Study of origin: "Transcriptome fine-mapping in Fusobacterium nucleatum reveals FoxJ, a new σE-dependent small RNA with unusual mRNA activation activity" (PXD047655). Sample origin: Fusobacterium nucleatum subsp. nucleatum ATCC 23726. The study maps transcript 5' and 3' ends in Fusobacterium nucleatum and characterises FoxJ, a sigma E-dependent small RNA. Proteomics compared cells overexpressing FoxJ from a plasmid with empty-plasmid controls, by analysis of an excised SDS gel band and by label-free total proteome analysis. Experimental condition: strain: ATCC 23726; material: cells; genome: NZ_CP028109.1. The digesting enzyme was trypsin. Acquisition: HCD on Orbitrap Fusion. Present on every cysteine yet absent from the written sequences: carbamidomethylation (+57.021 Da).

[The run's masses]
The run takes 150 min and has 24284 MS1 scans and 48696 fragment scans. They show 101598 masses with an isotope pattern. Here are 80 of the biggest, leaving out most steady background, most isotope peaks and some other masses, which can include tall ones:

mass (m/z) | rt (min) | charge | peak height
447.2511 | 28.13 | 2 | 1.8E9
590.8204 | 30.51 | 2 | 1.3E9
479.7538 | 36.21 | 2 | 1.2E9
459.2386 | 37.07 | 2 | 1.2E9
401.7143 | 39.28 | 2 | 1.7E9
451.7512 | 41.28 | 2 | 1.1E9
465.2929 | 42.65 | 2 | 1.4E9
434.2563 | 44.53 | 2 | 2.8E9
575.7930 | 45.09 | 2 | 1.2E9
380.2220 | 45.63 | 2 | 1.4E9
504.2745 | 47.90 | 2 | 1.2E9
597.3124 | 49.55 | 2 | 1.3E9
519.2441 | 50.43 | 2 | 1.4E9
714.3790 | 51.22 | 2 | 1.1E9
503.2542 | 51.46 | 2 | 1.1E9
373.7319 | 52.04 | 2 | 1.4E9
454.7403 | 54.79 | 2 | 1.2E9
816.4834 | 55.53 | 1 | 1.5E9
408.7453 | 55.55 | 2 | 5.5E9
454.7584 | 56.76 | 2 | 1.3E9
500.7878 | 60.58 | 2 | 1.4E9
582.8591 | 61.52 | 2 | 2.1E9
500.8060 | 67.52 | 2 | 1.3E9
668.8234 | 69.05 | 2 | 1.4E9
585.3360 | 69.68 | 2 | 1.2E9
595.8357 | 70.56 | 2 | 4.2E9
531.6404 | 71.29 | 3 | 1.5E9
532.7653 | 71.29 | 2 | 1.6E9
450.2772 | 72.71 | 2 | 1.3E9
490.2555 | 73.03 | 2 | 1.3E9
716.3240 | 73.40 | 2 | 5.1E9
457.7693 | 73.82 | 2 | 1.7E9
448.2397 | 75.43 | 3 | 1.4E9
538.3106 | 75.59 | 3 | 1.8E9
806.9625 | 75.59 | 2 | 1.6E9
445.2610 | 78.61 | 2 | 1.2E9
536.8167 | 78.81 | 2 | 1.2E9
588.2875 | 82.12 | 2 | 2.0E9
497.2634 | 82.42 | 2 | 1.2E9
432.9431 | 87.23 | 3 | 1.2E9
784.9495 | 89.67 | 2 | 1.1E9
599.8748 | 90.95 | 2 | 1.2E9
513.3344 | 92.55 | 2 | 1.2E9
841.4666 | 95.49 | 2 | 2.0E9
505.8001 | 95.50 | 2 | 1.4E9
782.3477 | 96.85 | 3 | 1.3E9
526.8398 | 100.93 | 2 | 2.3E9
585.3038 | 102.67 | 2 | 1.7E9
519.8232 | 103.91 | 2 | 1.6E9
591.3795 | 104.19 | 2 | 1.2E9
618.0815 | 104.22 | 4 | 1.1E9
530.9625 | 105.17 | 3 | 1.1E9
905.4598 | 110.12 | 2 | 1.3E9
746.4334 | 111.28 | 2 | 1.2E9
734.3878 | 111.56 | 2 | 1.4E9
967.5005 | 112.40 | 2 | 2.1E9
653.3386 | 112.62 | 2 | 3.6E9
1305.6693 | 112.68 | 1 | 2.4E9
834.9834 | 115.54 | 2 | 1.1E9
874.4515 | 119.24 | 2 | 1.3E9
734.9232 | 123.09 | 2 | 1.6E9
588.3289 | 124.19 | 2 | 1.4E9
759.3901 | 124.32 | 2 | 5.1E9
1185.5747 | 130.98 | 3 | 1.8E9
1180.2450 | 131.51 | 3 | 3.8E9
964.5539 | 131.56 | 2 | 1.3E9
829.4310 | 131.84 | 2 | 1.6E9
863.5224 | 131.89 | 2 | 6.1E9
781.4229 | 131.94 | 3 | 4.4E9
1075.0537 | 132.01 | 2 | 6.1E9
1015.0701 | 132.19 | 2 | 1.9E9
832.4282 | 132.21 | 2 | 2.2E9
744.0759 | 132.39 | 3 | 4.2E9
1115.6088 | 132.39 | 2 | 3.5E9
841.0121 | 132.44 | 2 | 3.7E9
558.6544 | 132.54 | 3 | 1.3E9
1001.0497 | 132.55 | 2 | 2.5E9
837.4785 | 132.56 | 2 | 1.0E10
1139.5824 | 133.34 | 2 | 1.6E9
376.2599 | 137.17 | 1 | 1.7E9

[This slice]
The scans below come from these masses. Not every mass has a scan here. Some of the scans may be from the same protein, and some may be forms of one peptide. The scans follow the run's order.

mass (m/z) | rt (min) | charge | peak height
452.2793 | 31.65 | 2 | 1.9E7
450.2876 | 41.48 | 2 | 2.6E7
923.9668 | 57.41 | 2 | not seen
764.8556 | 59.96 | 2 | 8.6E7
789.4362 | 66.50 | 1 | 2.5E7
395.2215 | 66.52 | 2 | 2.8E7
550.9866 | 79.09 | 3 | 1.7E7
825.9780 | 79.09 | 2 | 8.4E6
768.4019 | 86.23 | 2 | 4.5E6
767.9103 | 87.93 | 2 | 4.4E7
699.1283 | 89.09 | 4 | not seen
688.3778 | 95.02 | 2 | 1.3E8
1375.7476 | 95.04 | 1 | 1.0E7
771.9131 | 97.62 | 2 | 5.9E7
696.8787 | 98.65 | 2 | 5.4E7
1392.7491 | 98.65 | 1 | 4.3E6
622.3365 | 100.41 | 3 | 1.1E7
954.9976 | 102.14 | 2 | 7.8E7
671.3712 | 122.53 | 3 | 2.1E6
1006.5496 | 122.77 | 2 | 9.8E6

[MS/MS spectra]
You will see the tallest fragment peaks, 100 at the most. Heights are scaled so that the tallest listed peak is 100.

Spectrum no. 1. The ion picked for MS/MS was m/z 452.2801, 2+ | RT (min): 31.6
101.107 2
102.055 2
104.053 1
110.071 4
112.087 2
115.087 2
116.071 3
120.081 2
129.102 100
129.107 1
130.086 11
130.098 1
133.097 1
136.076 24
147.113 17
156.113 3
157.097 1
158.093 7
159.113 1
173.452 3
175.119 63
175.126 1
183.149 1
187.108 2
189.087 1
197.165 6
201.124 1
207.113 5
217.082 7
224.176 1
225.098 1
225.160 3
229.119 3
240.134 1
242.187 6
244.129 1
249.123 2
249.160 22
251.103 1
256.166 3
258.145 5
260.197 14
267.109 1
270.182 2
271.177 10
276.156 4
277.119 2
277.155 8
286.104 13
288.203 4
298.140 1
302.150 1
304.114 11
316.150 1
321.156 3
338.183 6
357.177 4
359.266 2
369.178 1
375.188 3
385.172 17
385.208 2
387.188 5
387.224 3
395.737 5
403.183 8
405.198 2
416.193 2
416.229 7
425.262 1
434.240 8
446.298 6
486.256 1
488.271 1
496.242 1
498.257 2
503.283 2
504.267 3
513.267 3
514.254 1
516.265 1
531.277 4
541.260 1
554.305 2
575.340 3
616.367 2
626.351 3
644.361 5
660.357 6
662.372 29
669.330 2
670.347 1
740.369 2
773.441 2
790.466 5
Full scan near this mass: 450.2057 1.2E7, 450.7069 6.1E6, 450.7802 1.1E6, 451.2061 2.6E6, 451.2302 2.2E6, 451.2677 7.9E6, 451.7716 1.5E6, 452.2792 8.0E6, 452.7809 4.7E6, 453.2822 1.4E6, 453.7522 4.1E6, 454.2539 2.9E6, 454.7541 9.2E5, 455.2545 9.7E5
Peak identities: 147.11 -> y1, 260.20 -> y2, 359.27 -> y3, 446.30 -> y4, 575.34 -> y5, 662.37 -> y6, 790.47 -> y7, 395.74 -> y7++, 242.19 -> b2, 644.36 -> b6, 129.10 -> y1-H2O, 130.09 -> y1-NH3, 773.44 -> y7-NH3, 387.22 -> y7-NH3++, 224.18 -> b2-H2O, 225.16 -> b2-NH3, 626.35 -> b6-H2O, 616.37 -> a6, 286.10 -> internal SES-H2O, 298.14 -> internal ESV-H2O, 304.11 -> internal SES, 316.15 -> internal ESV, 403.18 -> internal SESV, 101.11 -> immonium K, 102.06 -> immonium E
Sequence: LKSESVIK [0.99]

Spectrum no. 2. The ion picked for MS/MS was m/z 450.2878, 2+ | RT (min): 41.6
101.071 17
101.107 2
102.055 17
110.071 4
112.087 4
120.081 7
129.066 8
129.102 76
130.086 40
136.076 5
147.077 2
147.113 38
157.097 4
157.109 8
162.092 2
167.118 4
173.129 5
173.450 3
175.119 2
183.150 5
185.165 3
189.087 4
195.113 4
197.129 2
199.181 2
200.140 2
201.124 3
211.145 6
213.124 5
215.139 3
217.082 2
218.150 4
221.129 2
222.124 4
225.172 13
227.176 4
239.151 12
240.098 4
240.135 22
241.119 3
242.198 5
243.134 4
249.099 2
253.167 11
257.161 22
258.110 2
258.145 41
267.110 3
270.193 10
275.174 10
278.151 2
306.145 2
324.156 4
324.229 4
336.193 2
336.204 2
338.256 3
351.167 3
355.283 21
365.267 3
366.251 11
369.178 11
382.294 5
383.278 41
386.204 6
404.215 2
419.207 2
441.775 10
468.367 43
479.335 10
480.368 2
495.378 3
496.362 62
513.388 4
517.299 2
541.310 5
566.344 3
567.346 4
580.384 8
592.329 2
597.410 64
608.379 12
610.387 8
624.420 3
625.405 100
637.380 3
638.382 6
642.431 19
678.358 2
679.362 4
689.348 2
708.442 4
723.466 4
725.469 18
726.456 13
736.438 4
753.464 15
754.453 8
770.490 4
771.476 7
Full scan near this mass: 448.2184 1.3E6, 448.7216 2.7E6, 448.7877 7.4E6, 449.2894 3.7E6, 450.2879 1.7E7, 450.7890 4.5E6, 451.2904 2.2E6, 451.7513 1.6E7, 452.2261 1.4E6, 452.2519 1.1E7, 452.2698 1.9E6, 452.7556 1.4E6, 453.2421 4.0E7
Peak identities: 147.11 -> y1, 275.17 -> y2, 404.22 -> y3, 517.30 -> y4, 270.19 -> b2, 383.28 -> b3, 496.36 -> b4, 625.41 -> b5, 753.46 -> b6, 129.10 -> y1-H2O, 130.09 -> y1-NH3, 257.16 -> y2-H2O, 258.15 -> y2-NH3, 386.20 -> y3-H2O, 253.17 -> b2-NH3, 365.27 -> b3-H2O, 366.25 -> b3-NH3, 479.34 -> b4-NH3, 608.38 -> b5-NH3, 736.44 -> b6-NH3, 242.20 -> a2, 355.28 -> a3, 468.37 -> a4, 597.41 -> a5, 725.47 -> a6, 441.78 -> p-NH3++, 199.18 -> internal LI-CO, 215.14 -> internal LE-CO, 227.18 -> internal LI, 240.10 -> internal EQ-H2O, 243.13 -> internal LE, 258.11 -> internal EQ, 101.07 -> immonium Q, 101.11 -> immonium K, 102.06 -> immonium E, 112.09 -> immonium R-NH3
Sequence: RLILEQK [0.50]; else RLIIEQK [0.50]
The I/L forms fit the peaks equally well.

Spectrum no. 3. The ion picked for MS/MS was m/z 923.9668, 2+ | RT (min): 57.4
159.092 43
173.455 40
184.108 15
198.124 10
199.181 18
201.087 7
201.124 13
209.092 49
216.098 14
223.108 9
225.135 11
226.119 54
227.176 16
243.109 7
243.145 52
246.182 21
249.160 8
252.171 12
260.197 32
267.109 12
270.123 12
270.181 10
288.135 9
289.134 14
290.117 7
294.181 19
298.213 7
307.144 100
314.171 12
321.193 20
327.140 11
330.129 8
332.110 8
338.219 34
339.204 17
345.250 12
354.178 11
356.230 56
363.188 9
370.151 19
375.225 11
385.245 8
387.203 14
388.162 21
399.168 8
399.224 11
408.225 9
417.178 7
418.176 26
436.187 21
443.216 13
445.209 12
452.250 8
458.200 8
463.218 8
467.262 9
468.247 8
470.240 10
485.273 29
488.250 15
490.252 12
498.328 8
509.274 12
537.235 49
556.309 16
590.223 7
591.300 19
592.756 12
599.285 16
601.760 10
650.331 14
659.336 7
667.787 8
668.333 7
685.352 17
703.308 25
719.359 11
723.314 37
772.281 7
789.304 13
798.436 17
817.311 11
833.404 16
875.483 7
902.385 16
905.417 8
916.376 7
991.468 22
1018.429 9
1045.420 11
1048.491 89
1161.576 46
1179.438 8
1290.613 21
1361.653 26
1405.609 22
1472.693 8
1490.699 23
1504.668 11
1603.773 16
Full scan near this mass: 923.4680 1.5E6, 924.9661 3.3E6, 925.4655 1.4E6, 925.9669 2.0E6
Peak identities: 260.20 -> y2, 375.23 -> y3, 490.25 -> y4, 591.30 -> y5, 719.36 -> y6, 833.40 -> y7, 991.47 -> y9, 1048.49 -> y10, 1161.58 -> y11, 1290.61 -> y12, 1361.65 -> y13, 1490.70 -> y14, 1603.77 -> y15, 243.15 -> b2, 356.23 -> b3, 485.27 -> b4, 556.31 -> b5, 685.35 -> b6, 798.44 -> b7, 1472.69 -> y14-H2O, 225.14 -> b2-H2O, 226.12 -> b2-NH3, 338.22 -> b3-H2O, 339.20 -> b3-NH3, 467.26 -> b4-H2O, 468.25 -> b4-NH3, 216.10 -> internal GGT, 314.17 -> internal LEA, 330.13 -> internal EAE, 332.11 -> internal TDD, 443.22 -> internal LEAE
Sequence: NKLEAEIGGTNQTDDIK isolated at M+1 [0.99]

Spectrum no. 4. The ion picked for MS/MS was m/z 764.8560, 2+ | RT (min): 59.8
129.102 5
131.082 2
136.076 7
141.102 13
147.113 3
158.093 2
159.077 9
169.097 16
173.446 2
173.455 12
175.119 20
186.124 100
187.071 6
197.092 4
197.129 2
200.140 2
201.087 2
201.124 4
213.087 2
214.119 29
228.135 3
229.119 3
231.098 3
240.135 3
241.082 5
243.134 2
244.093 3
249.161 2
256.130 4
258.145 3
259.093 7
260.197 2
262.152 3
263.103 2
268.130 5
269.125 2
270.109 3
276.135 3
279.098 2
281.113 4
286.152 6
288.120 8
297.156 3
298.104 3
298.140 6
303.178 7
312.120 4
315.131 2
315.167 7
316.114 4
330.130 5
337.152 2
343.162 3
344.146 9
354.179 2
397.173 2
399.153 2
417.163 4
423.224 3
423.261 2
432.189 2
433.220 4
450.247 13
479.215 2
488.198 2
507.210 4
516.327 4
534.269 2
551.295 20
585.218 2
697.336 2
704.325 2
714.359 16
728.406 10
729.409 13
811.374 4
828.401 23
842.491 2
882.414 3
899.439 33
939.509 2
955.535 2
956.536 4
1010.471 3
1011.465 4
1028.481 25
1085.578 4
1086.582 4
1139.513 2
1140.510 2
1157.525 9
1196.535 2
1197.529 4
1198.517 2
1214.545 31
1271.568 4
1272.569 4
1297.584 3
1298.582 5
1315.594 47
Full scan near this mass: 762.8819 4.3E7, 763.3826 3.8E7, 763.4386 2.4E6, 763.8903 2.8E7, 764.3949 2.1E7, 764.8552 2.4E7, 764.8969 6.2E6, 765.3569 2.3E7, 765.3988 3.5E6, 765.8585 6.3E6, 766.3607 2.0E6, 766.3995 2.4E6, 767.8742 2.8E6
Peak identities: 175.12 -> y1, 303.18 -> y2, 450.25 -> y3, 551.30 -> y4, 714.36 -> y5, 828.40 -> y6, 899.44 -> y7, 1028.48 -> y8, 1157.53 -> y9, 1214.55 -> y10, 1315.59 -> y11, 214.12 -> b2, 315.17 -> b3, 158.09 -> y1-NH3, 286.15 -> y2-NH3, 433.22 -> y3-NH3, 534.27 -> y4-NH3, 697.34 -> y5-NH3, 811.37 -> y6-NH3, 882.41 -> y7-NH3, 1010.47 -> y8-H2O, 1139.51 -> y9-H2O, 1196.54 -> y10-H2O, 1197.53 -> y10-NH3, 1297.58 -> y11-H2O, 197.09 -> b2-NH3, 297.16 -> b3-H2O, 298.14 -> b3-NH3, 354.18 -> b4-H2O, 186.12 -> a2, 131.08 -> internal TG-CO, 159.08 -> internal TG, 187.07 -> internal GE, 201.09 -> internal EA, 201.12 -> internal VT, 231.10 -> internal EE-CO, 240.14 -> internal VTG-H2O, 241.08 -> internal EE-H2O, 258.15 -> internal VTG, 259.09 -> internal EE, 270.11 -> internal TGE-H2O, 276.14 -> internal FQ, 288.12 -> internal TGE, 298.10 -> internal GEE-H2O, 312.12 -> internal EEA-H2O, 315.13 -> internal EAN, 316.11 -> internal GEE, 330.13 -> internal EEA, 417.16 -> internal TGEE, 136.08 -> immonium Y, 1140.51 -> y9-H2O M+1, 1298.58 -> y11-H2O M+1
Sequence: NVTGEEANYTFQR [0.99]

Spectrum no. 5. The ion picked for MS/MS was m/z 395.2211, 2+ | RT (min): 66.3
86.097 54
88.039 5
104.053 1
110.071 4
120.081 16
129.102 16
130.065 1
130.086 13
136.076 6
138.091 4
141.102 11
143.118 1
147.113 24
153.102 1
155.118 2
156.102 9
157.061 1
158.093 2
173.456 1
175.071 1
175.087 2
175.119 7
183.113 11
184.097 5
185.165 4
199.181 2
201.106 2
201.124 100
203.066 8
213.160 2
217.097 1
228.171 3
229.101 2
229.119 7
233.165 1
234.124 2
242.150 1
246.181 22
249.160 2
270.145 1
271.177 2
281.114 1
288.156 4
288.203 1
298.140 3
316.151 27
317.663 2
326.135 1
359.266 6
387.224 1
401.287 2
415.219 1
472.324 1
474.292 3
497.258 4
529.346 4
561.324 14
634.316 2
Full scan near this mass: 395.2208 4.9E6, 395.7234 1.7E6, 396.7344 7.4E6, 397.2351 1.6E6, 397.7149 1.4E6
Peak identities: 147.11 -> y1, 246.18 -> y2, 359.27 -> y3, 474.29 -> y4, 561.32 -> y5, 229.12 -> b2, 316.15 -> b3, 129.10 -> y1-H2O, 130.09 -> y1-NH3, 228.17 -> y2-H2O, 298.14 -> b3-H2O, 88.04 -> a1, 201.12 -> a2, 288.16 -> a3, 175.07 -> internal SD-CO, 185.17 -> internal IV-CO, 203.07 -> internal SD, 213.16 -> internal IV, 415.22 -> internal SDIV, 86.10 -> immonium L/I
Sequence: DLSDIVK [0.99]

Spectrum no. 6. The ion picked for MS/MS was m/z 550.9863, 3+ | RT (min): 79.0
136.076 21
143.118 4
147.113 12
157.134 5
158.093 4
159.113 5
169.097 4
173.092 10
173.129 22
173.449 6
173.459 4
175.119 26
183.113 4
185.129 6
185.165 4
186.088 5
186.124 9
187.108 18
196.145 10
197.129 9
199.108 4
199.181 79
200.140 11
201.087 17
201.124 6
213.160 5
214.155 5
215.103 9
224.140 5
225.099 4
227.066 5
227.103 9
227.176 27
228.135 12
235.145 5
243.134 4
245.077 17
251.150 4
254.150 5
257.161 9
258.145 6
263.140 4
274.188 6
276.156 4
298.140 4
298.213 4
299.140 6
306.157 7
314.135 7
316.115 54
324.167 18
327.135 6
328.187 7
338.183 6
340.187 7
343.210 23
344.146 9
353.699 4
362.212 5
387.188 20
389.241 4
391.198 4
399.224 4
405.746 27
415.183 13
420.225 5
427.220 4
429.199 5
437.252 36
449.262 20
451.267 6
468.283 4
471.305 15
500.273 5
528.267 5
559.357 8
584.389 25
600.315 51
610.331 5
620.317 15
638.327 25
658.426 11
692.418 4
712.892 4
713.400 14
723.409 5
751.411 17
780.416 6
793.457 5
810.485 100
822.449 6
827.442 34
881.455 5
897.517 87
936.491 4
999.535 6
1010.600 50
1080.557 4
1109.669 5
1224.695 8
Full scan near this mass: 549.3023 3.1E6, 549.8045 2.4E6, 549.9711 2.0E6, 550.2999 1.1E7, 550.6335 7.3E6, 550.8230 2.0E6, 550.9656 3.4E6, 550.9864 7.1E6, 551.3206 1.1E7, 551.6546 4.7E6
Peak identities: 175.12 -> y1, 343.21 -> y3, 471.31 -> y4, 584.39 -> y5, 810.49 -> y7, 405.75 -> y7++, 897.52 -> y8, 449.26 -> y8++, 1010.60 -> y9, 1109.67 -> y10, 1224.70 -> y11, 712.89 -> y13++, 227.18 -> b2, 298.21 -> b3, 158.09 -> y1-NH3, 793.46 -> y7-NH3, 199.18 -> a2, 314.14 -> internal SPE, 316.12 -> internal AED, 328.19 -> internal DVL, 340.19 -> internal PEI, 344.15 -> internal EDV, 415.18 -> internal AEDV, 427.22 -> internal LSPE, 429.20 -> internal IAED, 468.28 -> internal PEIK
Sequence: IIAEDVLSPEIKPAR [0.99]
Probable co-eluting peptide: VSHISNIANIYYVR, 3+, precursor 550.30. Ions: 187.11 -> b2, 274.19 -> y2, 324.17 -> b3, 437.25 -> b4, 600.32 -> y4, 638.33 -> b6, 713.40 -> y5, 751.41 -> b7, 822.45 -> b8, 827.44 -> y6, 936.49 -> b9

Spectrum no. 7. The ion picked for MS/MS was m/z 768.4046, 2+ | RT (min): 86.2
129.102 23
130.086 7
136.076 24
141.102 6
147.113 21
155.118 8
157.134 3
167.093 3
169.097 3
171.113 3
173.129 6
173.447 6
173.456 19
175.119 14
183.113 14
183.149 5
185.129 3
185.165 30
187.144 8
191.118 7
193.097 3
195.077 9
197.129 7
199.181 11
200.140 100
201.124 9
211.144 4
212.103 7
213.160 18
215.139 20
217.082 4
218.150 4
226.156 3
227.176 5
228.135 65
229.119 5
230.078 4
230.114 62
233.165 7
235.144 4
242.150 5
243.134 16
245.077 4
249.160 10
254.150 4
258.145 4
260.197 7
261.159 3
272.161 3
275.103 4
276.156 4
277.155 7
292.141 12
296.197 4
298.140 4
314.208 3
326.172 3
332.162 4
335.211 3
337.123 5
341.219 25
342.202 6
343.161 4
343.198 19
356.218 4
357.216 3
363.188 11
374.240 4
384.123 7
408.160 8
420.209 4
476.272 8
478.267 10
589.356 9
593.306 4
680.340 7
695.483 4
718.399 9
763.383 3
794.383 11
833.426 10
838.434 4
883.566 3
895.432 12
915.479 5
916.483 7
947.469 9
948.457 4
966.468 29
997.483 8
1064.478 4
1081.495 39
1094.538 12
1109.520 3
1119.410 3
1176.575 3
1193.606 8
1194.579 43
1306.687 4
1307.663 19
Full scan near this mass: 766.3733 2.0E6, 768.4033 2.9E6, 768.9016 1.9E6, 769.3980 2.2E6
Peak identities: 147.11 -> y1, 276.16 -> y2, 363.19 -> y3, 476.27 -> y4, 589.36 -> y5, 718.40 -> y6, 833.43 -> y7, 947.47 -> y8, 1094.54 -> y9, 1193.61 -> y10, 1306.69 -> y11, 230.11 -> b2, 343.20 -> b3, 129.10 -> y1-H2O, 130.09 -> y1-NH3, 258.15 -> y2-H2O, 1176.58 -> y10-NH3, 212.10 -> b2-H2O, 326.17 -> b3-NH3
Sequence: TQIVFNN(+0.98)ELLSEK [0.95]

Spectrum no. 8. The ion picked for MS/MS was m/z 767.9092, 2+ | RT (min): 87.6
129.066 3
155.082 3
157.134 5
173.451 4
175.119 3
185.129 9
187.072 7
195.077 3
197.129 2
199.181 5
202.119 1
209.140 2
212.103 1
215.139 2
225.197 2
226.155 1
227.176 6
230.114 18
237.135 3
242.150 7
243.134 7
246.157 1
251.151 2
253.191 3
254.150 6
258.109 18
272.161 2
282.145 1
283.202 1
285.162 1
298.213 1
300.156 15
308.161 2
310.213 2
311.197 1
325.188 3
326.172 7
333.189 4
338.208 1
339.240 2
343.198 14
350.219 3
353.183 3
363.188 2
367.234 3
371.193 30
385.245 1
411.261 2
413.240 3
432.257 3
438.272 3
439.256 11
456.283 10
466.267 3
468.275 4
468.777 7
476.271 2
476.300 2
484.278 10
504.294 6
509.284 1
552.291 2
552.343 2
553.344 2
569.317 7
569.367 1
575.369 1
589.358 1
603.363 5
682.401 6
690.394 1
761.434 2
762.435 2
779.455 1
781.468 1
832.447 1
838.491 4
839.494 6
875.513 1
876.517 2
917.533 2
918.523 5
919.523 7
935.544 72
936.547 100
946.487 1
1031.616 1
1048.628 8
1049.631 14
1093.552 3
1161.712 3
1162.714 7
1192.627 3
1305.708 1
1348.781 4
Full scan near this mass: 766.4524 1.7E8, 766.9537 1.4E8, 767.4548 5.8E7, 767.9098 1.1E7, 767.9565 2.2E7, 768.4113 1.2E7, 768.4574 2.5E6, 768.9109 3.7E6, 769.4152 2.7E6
Relative to scan 7, this peptide measures about 0.99 Da lighter. The peaks in common include that scan's b2, b3, y3, y4 and y5. Shifted by that mass: that scan's y7 to 832.45, y8 to 946.49, y9 to 1093.55, y10 to 1192.63, y11 to 1305.71.
Peak identities: 363.19 -> y3, 476.27 -> y4, 589.36 -> y5, 832.45 -> y7, 946.49 -> y8, 1093.55 -> y9, 1192.63 -> y10, 1305.71 -> y11, 230.11 -> b2, 343.20 -> b3, 212.10 -> b2-H2O, 325.19 -> b3-H2O, 326.17 -> b3-NH3, 202.12 -> a2
Sequence: TQIVFNNELLSEK [0.90]
Probable co-eluting peptide: IAGELLPGVIHVSAR, 2+, precursor 766.45. Ions: 175.12 -> y1, 185.13 -> b2, 242.15 -> b3, 246.16 -> y2, 333.19 -> y3, 371.19 -> b4, 432.26 -> y4, 484.28 -> b5, 569.32 -> y5, 682.40 -> y6, 781.47 -> y7, 838.49 -> y8, 935.54 -> y9, 1048.63 -> y10, 1161.71 -> y11

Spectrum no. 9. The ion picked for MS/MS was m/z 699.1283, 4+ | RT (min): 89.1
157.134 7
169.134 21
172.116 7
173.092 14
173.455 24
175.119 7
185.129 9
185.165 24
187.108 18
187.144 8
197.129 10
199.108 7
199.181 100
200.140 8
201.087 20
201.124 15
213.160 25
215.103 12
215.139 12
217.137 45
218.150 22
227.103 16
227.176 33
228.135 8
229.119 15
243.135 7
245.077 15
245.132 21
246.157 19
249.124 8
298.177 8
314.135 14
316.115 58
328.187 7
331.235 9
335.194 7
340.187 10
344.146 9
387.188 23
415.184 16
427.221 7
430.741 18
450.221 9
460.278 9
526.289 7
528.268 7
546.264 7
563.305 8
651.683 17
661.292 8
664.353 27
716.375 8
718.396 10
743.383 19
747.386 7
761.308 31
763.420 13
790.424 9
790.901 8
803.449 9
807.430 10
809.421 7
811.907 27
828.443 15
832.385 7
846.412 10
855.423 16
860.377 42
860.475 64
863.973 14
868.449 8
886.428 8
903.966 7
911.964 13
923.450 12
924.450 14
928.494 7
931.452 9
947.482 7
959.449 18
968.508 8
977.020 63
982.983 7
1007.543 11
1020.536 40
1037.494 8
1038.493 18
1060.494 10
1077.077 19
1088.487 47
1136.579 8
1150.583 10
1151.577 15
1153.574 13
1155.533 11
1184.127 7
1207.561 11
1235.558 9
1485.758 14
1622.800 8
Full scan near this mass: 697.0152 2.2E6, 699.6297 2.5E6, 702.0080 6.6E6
Compared with scan 6, the neutral mass is about 1142.55 Da heavier. The peaks in common include scan 6's b2. Moved by the same mass, divided by the ion's charge: that scan's y3 to 1485.76 (y13 here), y7++ to 977.02 (y17++ here), y8++ to 1020.54 (y18++ here).
Peak identities: 218.15 -> y2, 331.24 -> y3, 460.28 -> y4, 803.45 -> y7, 1485.76 -> y13, 743.38 -> y13++, 807.43 -> y14++, 863.97 -> y15++, 928.49 -> y16++, 977.02 -> y17++, 651.68 -> y17+++, 1020.54 -> y18++, 1077.08 -> y19++, 1184.13 -> y21++, 227.18 -> b2, 664.35 -> b18+++, 200.14 -> y2-H2O, 201.12 -> y2-NH3, 968.51 -> y17-NH3++, 199.18 -> a2, 298.18 -> internal LSP, 314.14 -> internal SPE, 316.12 -> internal AED, 328.19 -> internal DVL, 340.19 -> internal PEI, 344.15 -> internal EDV, 415.18 -> internal AEDV, 427.22 -> internal LSPE
Sequence: IIAEDVLSPEIKPARENDTLEEIAK [0.99]
Probable co-eluting peptide: SDDRTGEVVEFPVTLDTSK, 3+, precursor 699.01. Ions: 335.19 -> y3, 450.22 -> y4, 563.31 -> y5, 761.31 -> b7, 763.42 -> y7, 860.38 -> b8, 860.48 -> y8, 959.45 -> b9, 1007.54 -> y9, 1088.49 -> b10, 1136.58 -> y10, 1235.56 -> b11

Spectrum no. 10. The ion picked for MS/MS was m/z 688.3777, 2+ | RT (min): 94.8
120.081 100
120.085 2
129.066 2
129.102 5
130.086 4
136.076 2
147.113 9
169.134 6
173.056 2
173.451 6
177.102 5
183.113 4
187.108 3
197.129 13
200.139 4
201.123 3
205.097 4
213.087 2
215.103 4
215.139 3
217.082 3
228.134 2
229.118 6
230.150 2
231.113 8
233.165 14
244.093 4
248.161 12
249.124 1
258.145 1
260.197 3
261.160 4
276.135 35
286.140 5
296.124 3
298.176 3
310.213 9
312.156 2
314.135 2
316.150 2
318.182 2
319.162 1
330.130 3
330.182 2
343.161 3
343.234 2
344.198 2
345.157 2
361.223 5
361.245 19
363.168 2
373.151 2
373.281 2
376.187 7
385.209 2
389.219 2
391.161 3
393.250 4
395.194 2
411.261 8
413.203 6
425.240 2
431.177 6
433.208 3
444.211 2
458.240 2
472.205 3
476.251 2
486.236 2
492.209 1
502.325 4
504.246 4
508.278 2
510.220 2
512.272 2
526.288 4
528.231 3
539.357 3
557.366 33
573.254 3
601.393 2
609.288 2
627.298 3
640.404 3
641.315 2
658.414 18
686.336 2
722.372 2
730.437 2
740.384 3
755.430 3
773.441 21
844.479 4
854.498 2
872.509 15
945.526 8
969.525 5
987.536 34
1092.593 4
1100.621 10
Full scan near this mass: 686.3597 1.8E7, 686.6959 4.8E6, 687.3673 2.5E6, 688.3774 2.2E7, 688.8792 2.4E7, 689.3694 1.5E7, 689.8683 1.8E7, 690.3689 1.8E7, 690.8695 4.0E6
Peak identities: 147.11 -> y1, 248.16 -> y2, 361.25 -> y3, 557.37 -> y5, 658.41 -> y6, 773.44 -> y7, 872.51 -> y8, 987.54 -> y9, 1100.62 -> y10, 129.07 -> b2, 276.14 -> b3, 389.22 -> b4, 504.25 -> b5, 129.10 -> y1-H2O, 130.09 -> y1-NH3, 230.15 -> y2-H2O, 343.23 -> y3-H2O, 539.36 -> y5-H2O, 640.40 -> y6-H2O, 755.43 -> y7-H2O, 854.50 -> y8-H2O, 969.53 -> y9-H2O, 486.24 -> b5-H2O, 361.22 -> a4, 476.25 -> a5, 169.13 -> internal PV-CO, 177.10 -> internal GF-CO, 187.11 -> internal DV-CO, 197.13 -> internal PV, 201.12 -> internal LD-CO, 205.10 -> internal GF, 215.10 -> internal DV, 215.14 -> internal LT, 217.08 -> internal DT, 229.12 -> internal LD, 233.17 -> internal FL-CO, 261.16 -> internal FL, 296.12 -> internal DTP-H2O, 298.18 -> internal TPV, 310.21 -> internal PVL, 314.14 -> internal DTP, 316.15 -> internal VDT, 318.18 -> internal GFL, 330.13 -> internal DVD, 376.19 -> internal FLD, 411.26 -> internal TPVL, 413.20 -> internal VDTP, 431.18 -> internal DVDT, 120.08 -> immonium F
Sequence: AGFLDVDTPVLTK [0.99]
Probable co-eluting peptide: GDIFTNEVEIIK, 2+, precursor 689.37. Ions: 173.06 -> b2, 260.20 -> y2, 286.14 -> b3, 373.28 -> y3, 433.21 -> b4, 502.33 -> y4, 601.39 -> y5, 730.44 -> y6, 844.48 -> y7, 945.53 -> y8, 1092.59 -> y9

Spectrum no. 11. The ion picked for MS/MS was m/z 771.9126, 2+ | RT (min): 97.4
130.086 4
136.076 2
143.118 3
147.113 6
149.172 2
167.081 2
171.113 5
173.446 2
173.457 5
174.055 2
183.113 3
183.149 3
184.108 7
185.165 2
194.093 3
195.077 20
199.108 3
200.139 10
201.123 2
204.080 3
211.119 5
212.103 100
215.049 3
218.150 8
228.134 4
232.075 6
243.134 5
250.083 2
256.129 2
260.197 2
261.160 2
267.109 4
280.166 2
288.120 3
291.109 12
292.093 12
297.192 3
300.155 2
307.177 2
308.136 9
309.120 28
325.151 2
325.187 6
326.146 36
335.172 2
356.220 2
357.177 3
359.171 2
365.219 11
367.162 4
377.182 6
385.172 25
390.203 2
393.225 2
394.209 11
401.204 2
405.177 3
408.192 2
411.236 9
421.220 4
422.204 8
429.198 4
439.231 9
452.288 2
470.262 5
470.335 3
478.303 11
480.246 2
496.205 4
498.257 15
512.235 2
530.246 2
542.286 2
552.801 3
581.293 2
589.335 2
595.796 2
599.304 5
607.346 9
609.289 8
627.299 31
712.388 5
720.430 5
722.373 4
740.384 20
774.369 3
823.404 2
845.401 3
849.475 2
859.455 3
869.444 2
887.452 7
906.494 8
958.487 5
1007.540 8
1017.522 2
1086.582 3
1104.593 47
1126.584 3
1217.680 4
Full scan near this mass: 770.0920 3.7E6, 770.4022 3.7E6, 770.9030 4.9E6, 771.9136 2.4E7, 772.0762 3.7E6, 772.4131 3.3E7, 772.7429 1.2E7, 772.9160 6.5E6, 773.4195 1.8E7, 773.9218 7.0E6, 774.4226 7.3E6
Peak identities: 147.11 -> y1, 218.15 -> y2, 365.22 -> y3, 478.30 -> y4, 607.35 -> y5, 720.43 -> y6, 849.48 -> y7, 906.49 -> y8, 1007.54 -> y9, 1104.59 -> y10, 552.80 -> y10++, 1217.68 -> y11, 212.10 -> b2, 326.15 -> b3, 439.23 -> b4, 130.09 -> y1-NH3, 200.14 -> y2-H2O, 201.12 -> y2-NH3, 589.34 -> y5-H2O, 1086.58 -> y10-H2O, 194.09 -> b2-H2O, 195.08 -> b2-NH3, 308.14 -> b3-H2O, 309.12 -> b3-NH3, 421.22 -> b4-H2O, 422.20 -> b4-NH3, 184.11 -> a2, 411.24 -> a4, 171.11 -> internal PT-CO, 199.11 -> internal PT, 228.13 -> internal NI, 243.13 -> internal EI, 256.13 -> internal PTG, 261.16 -> internal IF, 288.12 -> internal TGE, 300.16 -> internal GEI, 325.19 -> internal PNI, 356.22 -> internal IEI, 385.17 -> internal PTGE, 390.20 -> internal EIF, 401.20 -> internal TGEI, 429.20 -> internal GEIE, 498.26 -> internal PTGEI, 627.30 -> internal PTGEIE
Sequence: NPNIPTGEIEIFAK [0.99]

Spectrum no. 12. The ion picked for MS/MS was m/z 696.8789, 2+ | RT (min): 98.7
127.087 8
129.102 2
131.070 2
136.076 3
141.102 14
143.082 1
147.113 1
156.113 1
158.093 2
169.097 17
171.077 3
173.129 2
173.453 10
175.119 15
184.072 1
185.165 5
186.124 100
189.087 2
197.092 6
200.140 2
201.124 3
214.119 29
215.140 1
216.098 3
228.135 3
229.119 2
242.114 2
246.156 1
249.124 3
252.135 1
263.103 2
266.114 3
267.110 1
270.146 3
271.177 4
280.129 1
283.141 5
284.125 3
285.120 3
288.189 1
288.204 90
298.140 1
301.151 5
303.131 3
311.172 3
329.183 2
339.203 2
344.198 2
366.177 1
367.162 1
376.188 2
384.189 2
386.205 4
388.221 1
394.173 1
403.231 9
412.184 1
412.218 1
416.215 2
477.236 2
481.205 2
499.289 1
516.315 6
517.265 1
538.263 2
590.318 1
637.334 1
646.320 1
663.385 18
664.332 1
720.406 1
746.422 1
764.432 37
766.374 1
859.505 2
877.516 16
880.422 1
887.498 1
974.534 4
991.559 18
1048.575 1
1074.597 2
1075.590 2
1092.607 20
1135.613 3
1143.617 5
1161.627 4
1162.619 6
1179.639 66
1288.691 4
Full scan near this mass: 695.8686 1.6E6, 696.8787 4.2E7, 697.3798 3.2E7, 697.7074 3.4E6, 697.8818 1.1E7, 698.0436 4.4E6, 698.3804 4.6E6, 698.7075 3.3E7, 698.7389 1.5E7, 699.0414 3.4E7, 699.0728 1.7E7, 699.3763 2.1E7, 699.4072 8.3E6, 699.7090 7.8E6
Peak identities: 175.12 -> y1, 288.20 -> y2, 403.23 -> y3, 516.32 -> y4, 663.39 -> y5, 764.43 -> y6, 877.52 -> y7, 991.56 -> y8, 1092.61 -> y9, 1179.64 -> y10, 590.32 -> y10++, 214.12 -> b2, 301.15 -> b3, 158.09 -> y1-NH3, 271.18 -> y2-NH3, 386.21 -> y3-NH3, 499.29 -> y4-NH3, 746.42 -> y6-H2O, 859.51 -> y7-H2O, 974.53 -> y8-NH3, 1074.60 -> y9-H2O, 1075.59 -> y9-NH3, 1161.63 -> y10-H2O, 1162.62 -> y10-NH3, 197.09 -> b2-NH3, 283.14 -> b3-H2O, 284.13 -> b3-NH3, 384.19 -> b4-H2O, 186.12 -> a2, 171.08 -> internal ST-H2O, 189.09 -> internal ST, 200.14 -> internal NL-CO, 201.12 -> internal ID-CO, 215.14 -> internal LT, 216.10 -> internal TN, 228.14 -> internal NL, 229.12 -> internal ID, 249.12 -> internal TF, 285.12 -> internal STN-H2O, 303.13 -> internal STN, 311.17 -> internal TNL-H2O, 329.18 -> internal TNL, 376.19 -> internal FID, 416.22 -> internal STNL, 477.24 -> internal TFID
Sequence: NVSTNLTFIDLR [0.99]

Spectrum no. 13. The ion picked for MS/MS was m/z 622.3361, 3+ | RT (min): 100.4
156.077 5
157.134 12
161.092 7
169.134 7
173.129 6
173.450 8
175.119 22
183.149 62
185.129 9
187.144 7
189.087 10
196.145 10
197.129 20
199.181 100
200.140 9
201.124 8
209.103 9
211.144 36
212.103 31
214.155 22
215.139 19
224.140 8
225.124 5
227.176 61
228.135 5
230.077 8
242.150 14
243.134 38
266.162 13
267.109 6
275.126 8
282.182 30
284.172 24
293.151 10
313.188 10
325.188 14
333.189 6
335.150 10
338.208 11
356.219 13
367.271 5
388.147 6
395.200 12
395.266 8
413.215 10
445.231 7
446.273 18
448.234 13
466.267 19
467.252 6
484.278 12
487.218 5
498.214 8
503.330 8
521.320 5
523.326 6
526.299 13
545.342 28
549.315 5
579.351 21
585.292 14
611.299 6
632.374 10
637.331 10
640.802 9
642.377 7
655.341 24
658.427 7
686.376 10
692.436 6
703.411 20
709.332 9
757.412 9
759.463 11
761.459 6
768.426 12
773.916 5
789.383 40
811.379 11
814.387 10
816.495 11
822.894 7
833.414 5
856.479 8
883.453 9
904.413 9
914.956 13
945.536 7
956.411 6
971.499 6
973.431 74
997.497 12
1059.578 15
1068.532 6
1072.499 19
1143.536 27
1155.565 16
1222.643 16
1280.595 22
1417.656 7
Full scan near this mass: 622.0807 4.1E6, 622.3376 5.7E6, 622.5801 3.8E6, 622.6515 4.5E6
Peak identities: 284.17 -> y2, 413.22 -> y3, 526.30 -> y4, 655.34 -> y5, 768.43 -> y6, 883.45 -> y7, 997.50 -> y8, 1068.53 -> y9, 1155.57 -> y10, 242.15 -> b2, 484.28 -> b4, 266.16 -> y2-H2O, 395.20 -> y3-H2O, 637.33 -> y5-H2O, 224.14 -> b2-H2O, 225.12 -> b2-NH3, 338.21 -> b3-NH3, 466.27 -> b4-H2O, 467.25 -> b4-NH3, 579.35 -> b5-H2O, 692.44 -> b6-H2O, 214.16 -> a2
Sequence: QILELLSANDIEIEHK [0.90]

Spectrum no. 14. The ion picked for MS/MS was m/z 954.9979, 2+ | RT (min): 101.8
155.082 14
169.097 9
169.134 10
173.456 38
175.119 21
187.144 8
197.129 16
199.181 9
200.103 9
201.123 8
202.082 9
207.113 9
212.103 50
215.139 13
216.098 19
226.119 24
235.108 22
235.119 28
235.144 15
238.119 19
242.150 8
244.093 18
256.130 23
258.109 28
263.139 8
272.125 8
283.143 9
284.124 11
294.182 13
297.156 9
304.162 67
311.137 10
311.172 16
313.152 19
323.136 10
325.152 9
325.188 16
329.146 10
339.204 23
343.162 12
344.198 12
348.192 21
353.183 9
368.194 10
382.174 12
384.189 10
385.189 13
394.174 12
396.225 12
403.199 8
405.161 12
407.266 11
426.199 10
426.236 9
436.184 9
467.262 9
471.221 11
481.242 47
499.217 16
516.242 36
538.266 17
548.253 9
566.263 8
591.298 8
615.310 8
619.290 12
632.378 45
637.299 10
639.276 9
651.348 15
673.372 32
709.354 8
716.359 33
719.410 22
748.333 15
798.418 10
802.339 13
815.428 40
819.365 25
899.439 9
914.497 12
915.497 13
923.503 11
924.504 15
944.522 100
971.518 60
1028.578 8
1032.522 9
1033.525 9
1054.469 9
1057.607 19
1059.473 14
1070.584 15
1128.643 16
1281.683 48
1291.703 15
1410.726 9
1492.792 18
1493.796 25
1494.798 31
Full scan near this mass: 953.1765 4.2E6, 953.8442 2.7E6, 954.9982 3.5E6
Peak identities: 294.18 -> y2, 407.27 -> y3, 632.38 -> y5, 719.41 -> y6, 944.52 -> y8, 1057.61 -> y9, 1128.64 -> y10, 1291.70 -> y11, 216.10 -> b2, 313.15 -> b3, 471.22 -> b5
Sequence: TNPGTFYALPQSPQLFK [0.99]

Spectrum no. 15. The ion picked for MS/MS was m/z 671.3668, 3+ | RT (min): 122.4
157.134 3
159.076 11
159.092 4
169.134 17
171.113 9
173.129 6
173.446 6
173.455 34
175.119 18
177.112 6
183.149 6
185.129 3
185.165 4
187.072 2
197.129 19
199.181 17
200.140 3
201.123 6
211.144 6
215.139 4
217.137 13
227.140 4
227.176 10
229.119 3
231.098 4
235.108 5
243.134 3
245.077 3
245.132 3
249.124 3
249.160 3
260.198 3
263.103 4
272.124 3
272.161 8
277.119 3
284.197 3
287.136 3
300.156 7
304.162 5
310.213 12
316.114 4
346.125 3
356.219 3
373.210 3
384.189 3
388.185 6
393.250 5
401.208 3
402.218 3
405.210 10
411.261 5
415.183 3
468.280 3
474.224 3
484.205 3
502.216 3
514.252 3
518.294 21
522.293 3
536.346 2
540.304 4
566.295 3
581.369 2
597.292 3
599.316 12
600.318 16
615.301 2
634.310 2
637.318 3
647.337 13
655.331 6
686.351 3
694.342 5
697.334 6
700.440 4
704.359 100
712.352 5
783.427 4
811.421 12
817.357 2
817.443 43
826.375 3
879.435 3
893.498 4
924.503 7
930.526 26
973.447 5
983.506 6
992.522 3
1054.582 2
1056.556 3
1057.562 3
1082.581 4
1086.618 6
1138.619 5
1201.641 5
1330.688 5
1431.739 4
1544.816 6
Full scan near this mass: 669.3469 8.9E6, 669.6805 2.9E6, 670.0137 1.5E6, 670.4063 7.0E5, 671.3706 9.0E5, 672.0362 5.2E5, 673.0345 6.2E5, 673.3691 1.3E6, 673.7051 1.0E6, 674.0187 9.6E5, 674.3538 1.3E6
Peak identities: 175.12 -> y1, 304.16 -> y2, 405.21 -> y3, 518.29 -> y4, 647.34 -> y5, 704.36 -> y6, 817.44 -> y7, 930.53 -> y8, 1086.62 -> y10, 1201.64 -> y11, 1330.69 -> y12, 1431.74 -> y13, 1544.82 -> y14, 159.08 -> b2, 272.16 -> b3, 468.28 -> b5, 581.37 -> b6, 983.51 -> b10, 1082.58 -> b11, 287.14 -> y2-NH3, 388.19 -> y3-NH3, 686.35 -> y6-H2O, 1054.58 -> a11, 157.13 -> internal AL-CO, 169.13 -> internal PV-CO, 183.15 -> internal LP-CO, 185.13 -> internal AL, 187.07 -> internal GE, 197.13 -> internal PV, 199.18 -> internal LL-CO, 211.14 -> internal LP, 215.14 -> internal LT, 227.18 -> internal LL, 231.10 -> internal TE, 243.13 -> internal EI, 245.08 -> internal ED, 272.12 -> internal DGV, 300.16 -> internal LGE, 310.21 -> internal LPV, 346.13 -> internal TED, 411.26 -> internal PVLT, 540.30 -> internal PVLTE, 655.33 -> internal PVLTED
Sequence: SALPVLTEDGVLLGEITER [0.99]
Probable co-eluting peptide: AVLYDLEYLLK, 2+, precursor 670.38. Ions: 171.11 -> b2, 260.20 -> y2, 284.20 -> b3, 536.35 -> y4, 893.50 -> y7, 1056.56 -> y8

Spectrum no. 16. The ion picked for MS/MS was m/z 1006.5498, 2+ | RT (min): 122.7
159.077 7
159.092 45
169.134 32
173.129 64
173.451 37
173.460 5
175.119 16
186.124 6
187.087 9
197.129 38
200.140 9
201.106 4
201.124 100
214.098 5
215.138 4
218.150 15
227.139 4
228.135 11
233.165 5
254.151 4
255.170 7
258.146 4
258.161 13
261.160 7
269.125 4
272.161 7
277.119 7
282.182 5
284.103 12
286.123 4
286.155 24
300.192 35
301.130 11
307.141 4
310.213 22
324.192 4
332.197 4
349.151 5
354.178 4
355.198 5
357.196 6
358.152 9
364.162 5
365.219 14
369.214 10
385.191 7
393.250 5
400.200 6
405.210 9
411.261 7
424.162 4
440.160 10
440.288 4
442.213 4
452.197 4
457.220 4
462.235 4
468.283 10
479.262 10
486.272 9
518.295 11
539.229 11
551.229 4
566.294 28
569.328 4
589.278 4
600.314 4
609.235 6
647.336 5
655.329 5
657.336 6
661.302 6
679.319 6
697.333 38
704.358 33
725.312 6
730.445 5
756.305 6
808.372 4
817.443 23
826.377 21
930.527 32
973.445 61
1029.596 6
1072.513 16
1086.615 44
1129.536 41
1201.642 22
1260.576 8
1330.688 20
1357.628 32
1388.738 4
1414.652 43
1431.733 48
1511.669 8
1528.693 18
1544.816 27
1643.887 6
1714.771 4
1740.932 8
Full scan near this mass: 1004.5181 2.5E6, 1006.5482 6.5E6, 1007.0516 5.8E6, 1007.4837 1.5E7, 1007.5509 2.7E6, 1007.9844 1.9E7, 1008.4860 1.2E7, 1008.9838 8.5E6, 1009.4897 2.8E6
The same neutral mass as scan 15, at another charge and at about the same time. Recurring here: scan 15's y6, y7, y8, y10, y11, y12, y13 and y14.
Peak identities: 175.12 -> y1, 405.21 -> y3, 518.30 -> y4, 647.34 -> y5, 704.36 -> y6, 817.44 -> y7, 930.53 -> y8, 1029.60 -> y9, 1086.62 -> y10, 1201.64 -> y11, 1330.69 -> y12, 1431.73 -> y13, 1544.82 -> y14, 1643.89 -> y15, 1740.93 -> y16, 159.08 -> b2, 272.16 -> b3, 369.21 -> b4, 468.28 -> b5, 657.34 -> y12-NH3++, 254.15 -> b3-H2O, 440.29 -> a5, 282.18 -> internal ALP, 310.21 -> internal LPV, 411.26 -> internal PVLT, 655.33 -> internal PVLTED
Sequence: SALPVLTEDGVLLGEITER [0.99]
Probable co-eluting peptide: TVVWNGPMGVFEMSNFAK, 2+, precursor 1007.48. Ions: 201.12 -> b2, 218.15 -> y2, 300.19 -> b3, 365.22 -> y3, 479.26 -> y4, 486.27 -> b4, 566.29 -> y5, 600.31 -> b5, 697.33 -> y6, 826.38 -> y7, 973.45 -> y8, 1072.51 -> y9, 1129.54 -> y10, 1260.58 -> y11, 1357.63 -> y12, 1414.65 -> y13, 1528.69 -> y14, 1714.77 -> y15

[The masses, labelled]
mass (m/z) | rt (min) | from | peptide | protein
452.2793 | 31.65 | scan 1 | LKSESVIK | a variant or close relative of aspS
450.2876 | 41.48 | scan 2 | RLILEQK (I or L uncertain) | CBS domain protein (D5REZ8)
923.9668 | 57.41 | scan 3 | NKLEAEIGGTNQTDDIK isolated at M+1 | CBS domain protein (D5REZ8)
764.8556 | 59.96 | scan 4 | NVTGEEANYTFQR | a variant or close relative of aspS
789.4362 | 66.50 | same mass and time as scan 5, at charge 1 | DLSDIVK | a variant or close relative of aspS
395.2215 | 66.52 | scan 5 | DLSDIVK | a variant or close relative of aspS
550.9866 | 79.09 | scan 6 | IIAEDVLSPEIKPAR | CBS domain protein (D5REZ8)
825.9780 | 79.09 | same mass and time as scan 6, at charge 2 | IIAEDVLSPEIKPAR | CBS domain protein (D5REZ8)
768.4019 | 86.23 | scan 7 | TQIVFNN(+0.98)ELLSEK | aspS
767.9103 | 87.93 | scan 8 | TQIVFNNELLSEK | aspS
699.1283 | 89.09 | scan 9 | IIAEDVLSPEIKPARENDTLEEIAK | CBS domain protein (D5REZ8)
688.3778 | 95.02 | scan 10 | AGFLDVDTPVLTK | aspS
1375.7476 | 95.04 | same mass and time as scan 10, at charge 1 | AGFLDVDTPVLTK | aspS
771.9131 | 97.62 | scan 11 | NPNIPTGEIEIFAK | a variant or close relative of aspS
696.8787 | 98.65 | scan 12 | NVSTNLTFIDLR | aspS
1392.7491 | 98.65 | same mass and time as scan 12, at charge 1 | NVSTNLTFIDLR | aspS
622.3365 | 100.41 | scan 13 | QILELLSANDIEIEHK | CBS domain protein (D5REZ8)
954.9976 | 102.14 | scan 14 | TNPGTFYALPQSPQLFK | aspS
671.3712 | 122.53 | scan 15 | SALPVLTEDGVLLGEITER | CBS domain protein (D5REZ8)
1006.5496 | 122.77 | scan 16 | SALPVLTEDGVLLGEITER | CBS domain protein (D5REZ8)

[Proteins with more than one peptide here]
- Scans 1, 4, 5, 7, 8, 10, 11, 12 and 14: 8 peptides of Aspartate--tRNA ligase (aspS, Q8RGJ4) or of its close relatives.
- Scans 2, 3, 6, 9, 13, 15 and 16: 6 peptides of CBS domain protein (HMPREF0397_1783, D5REZ8). These scans cover residues 87-103 and 147-213 of its 311 residues.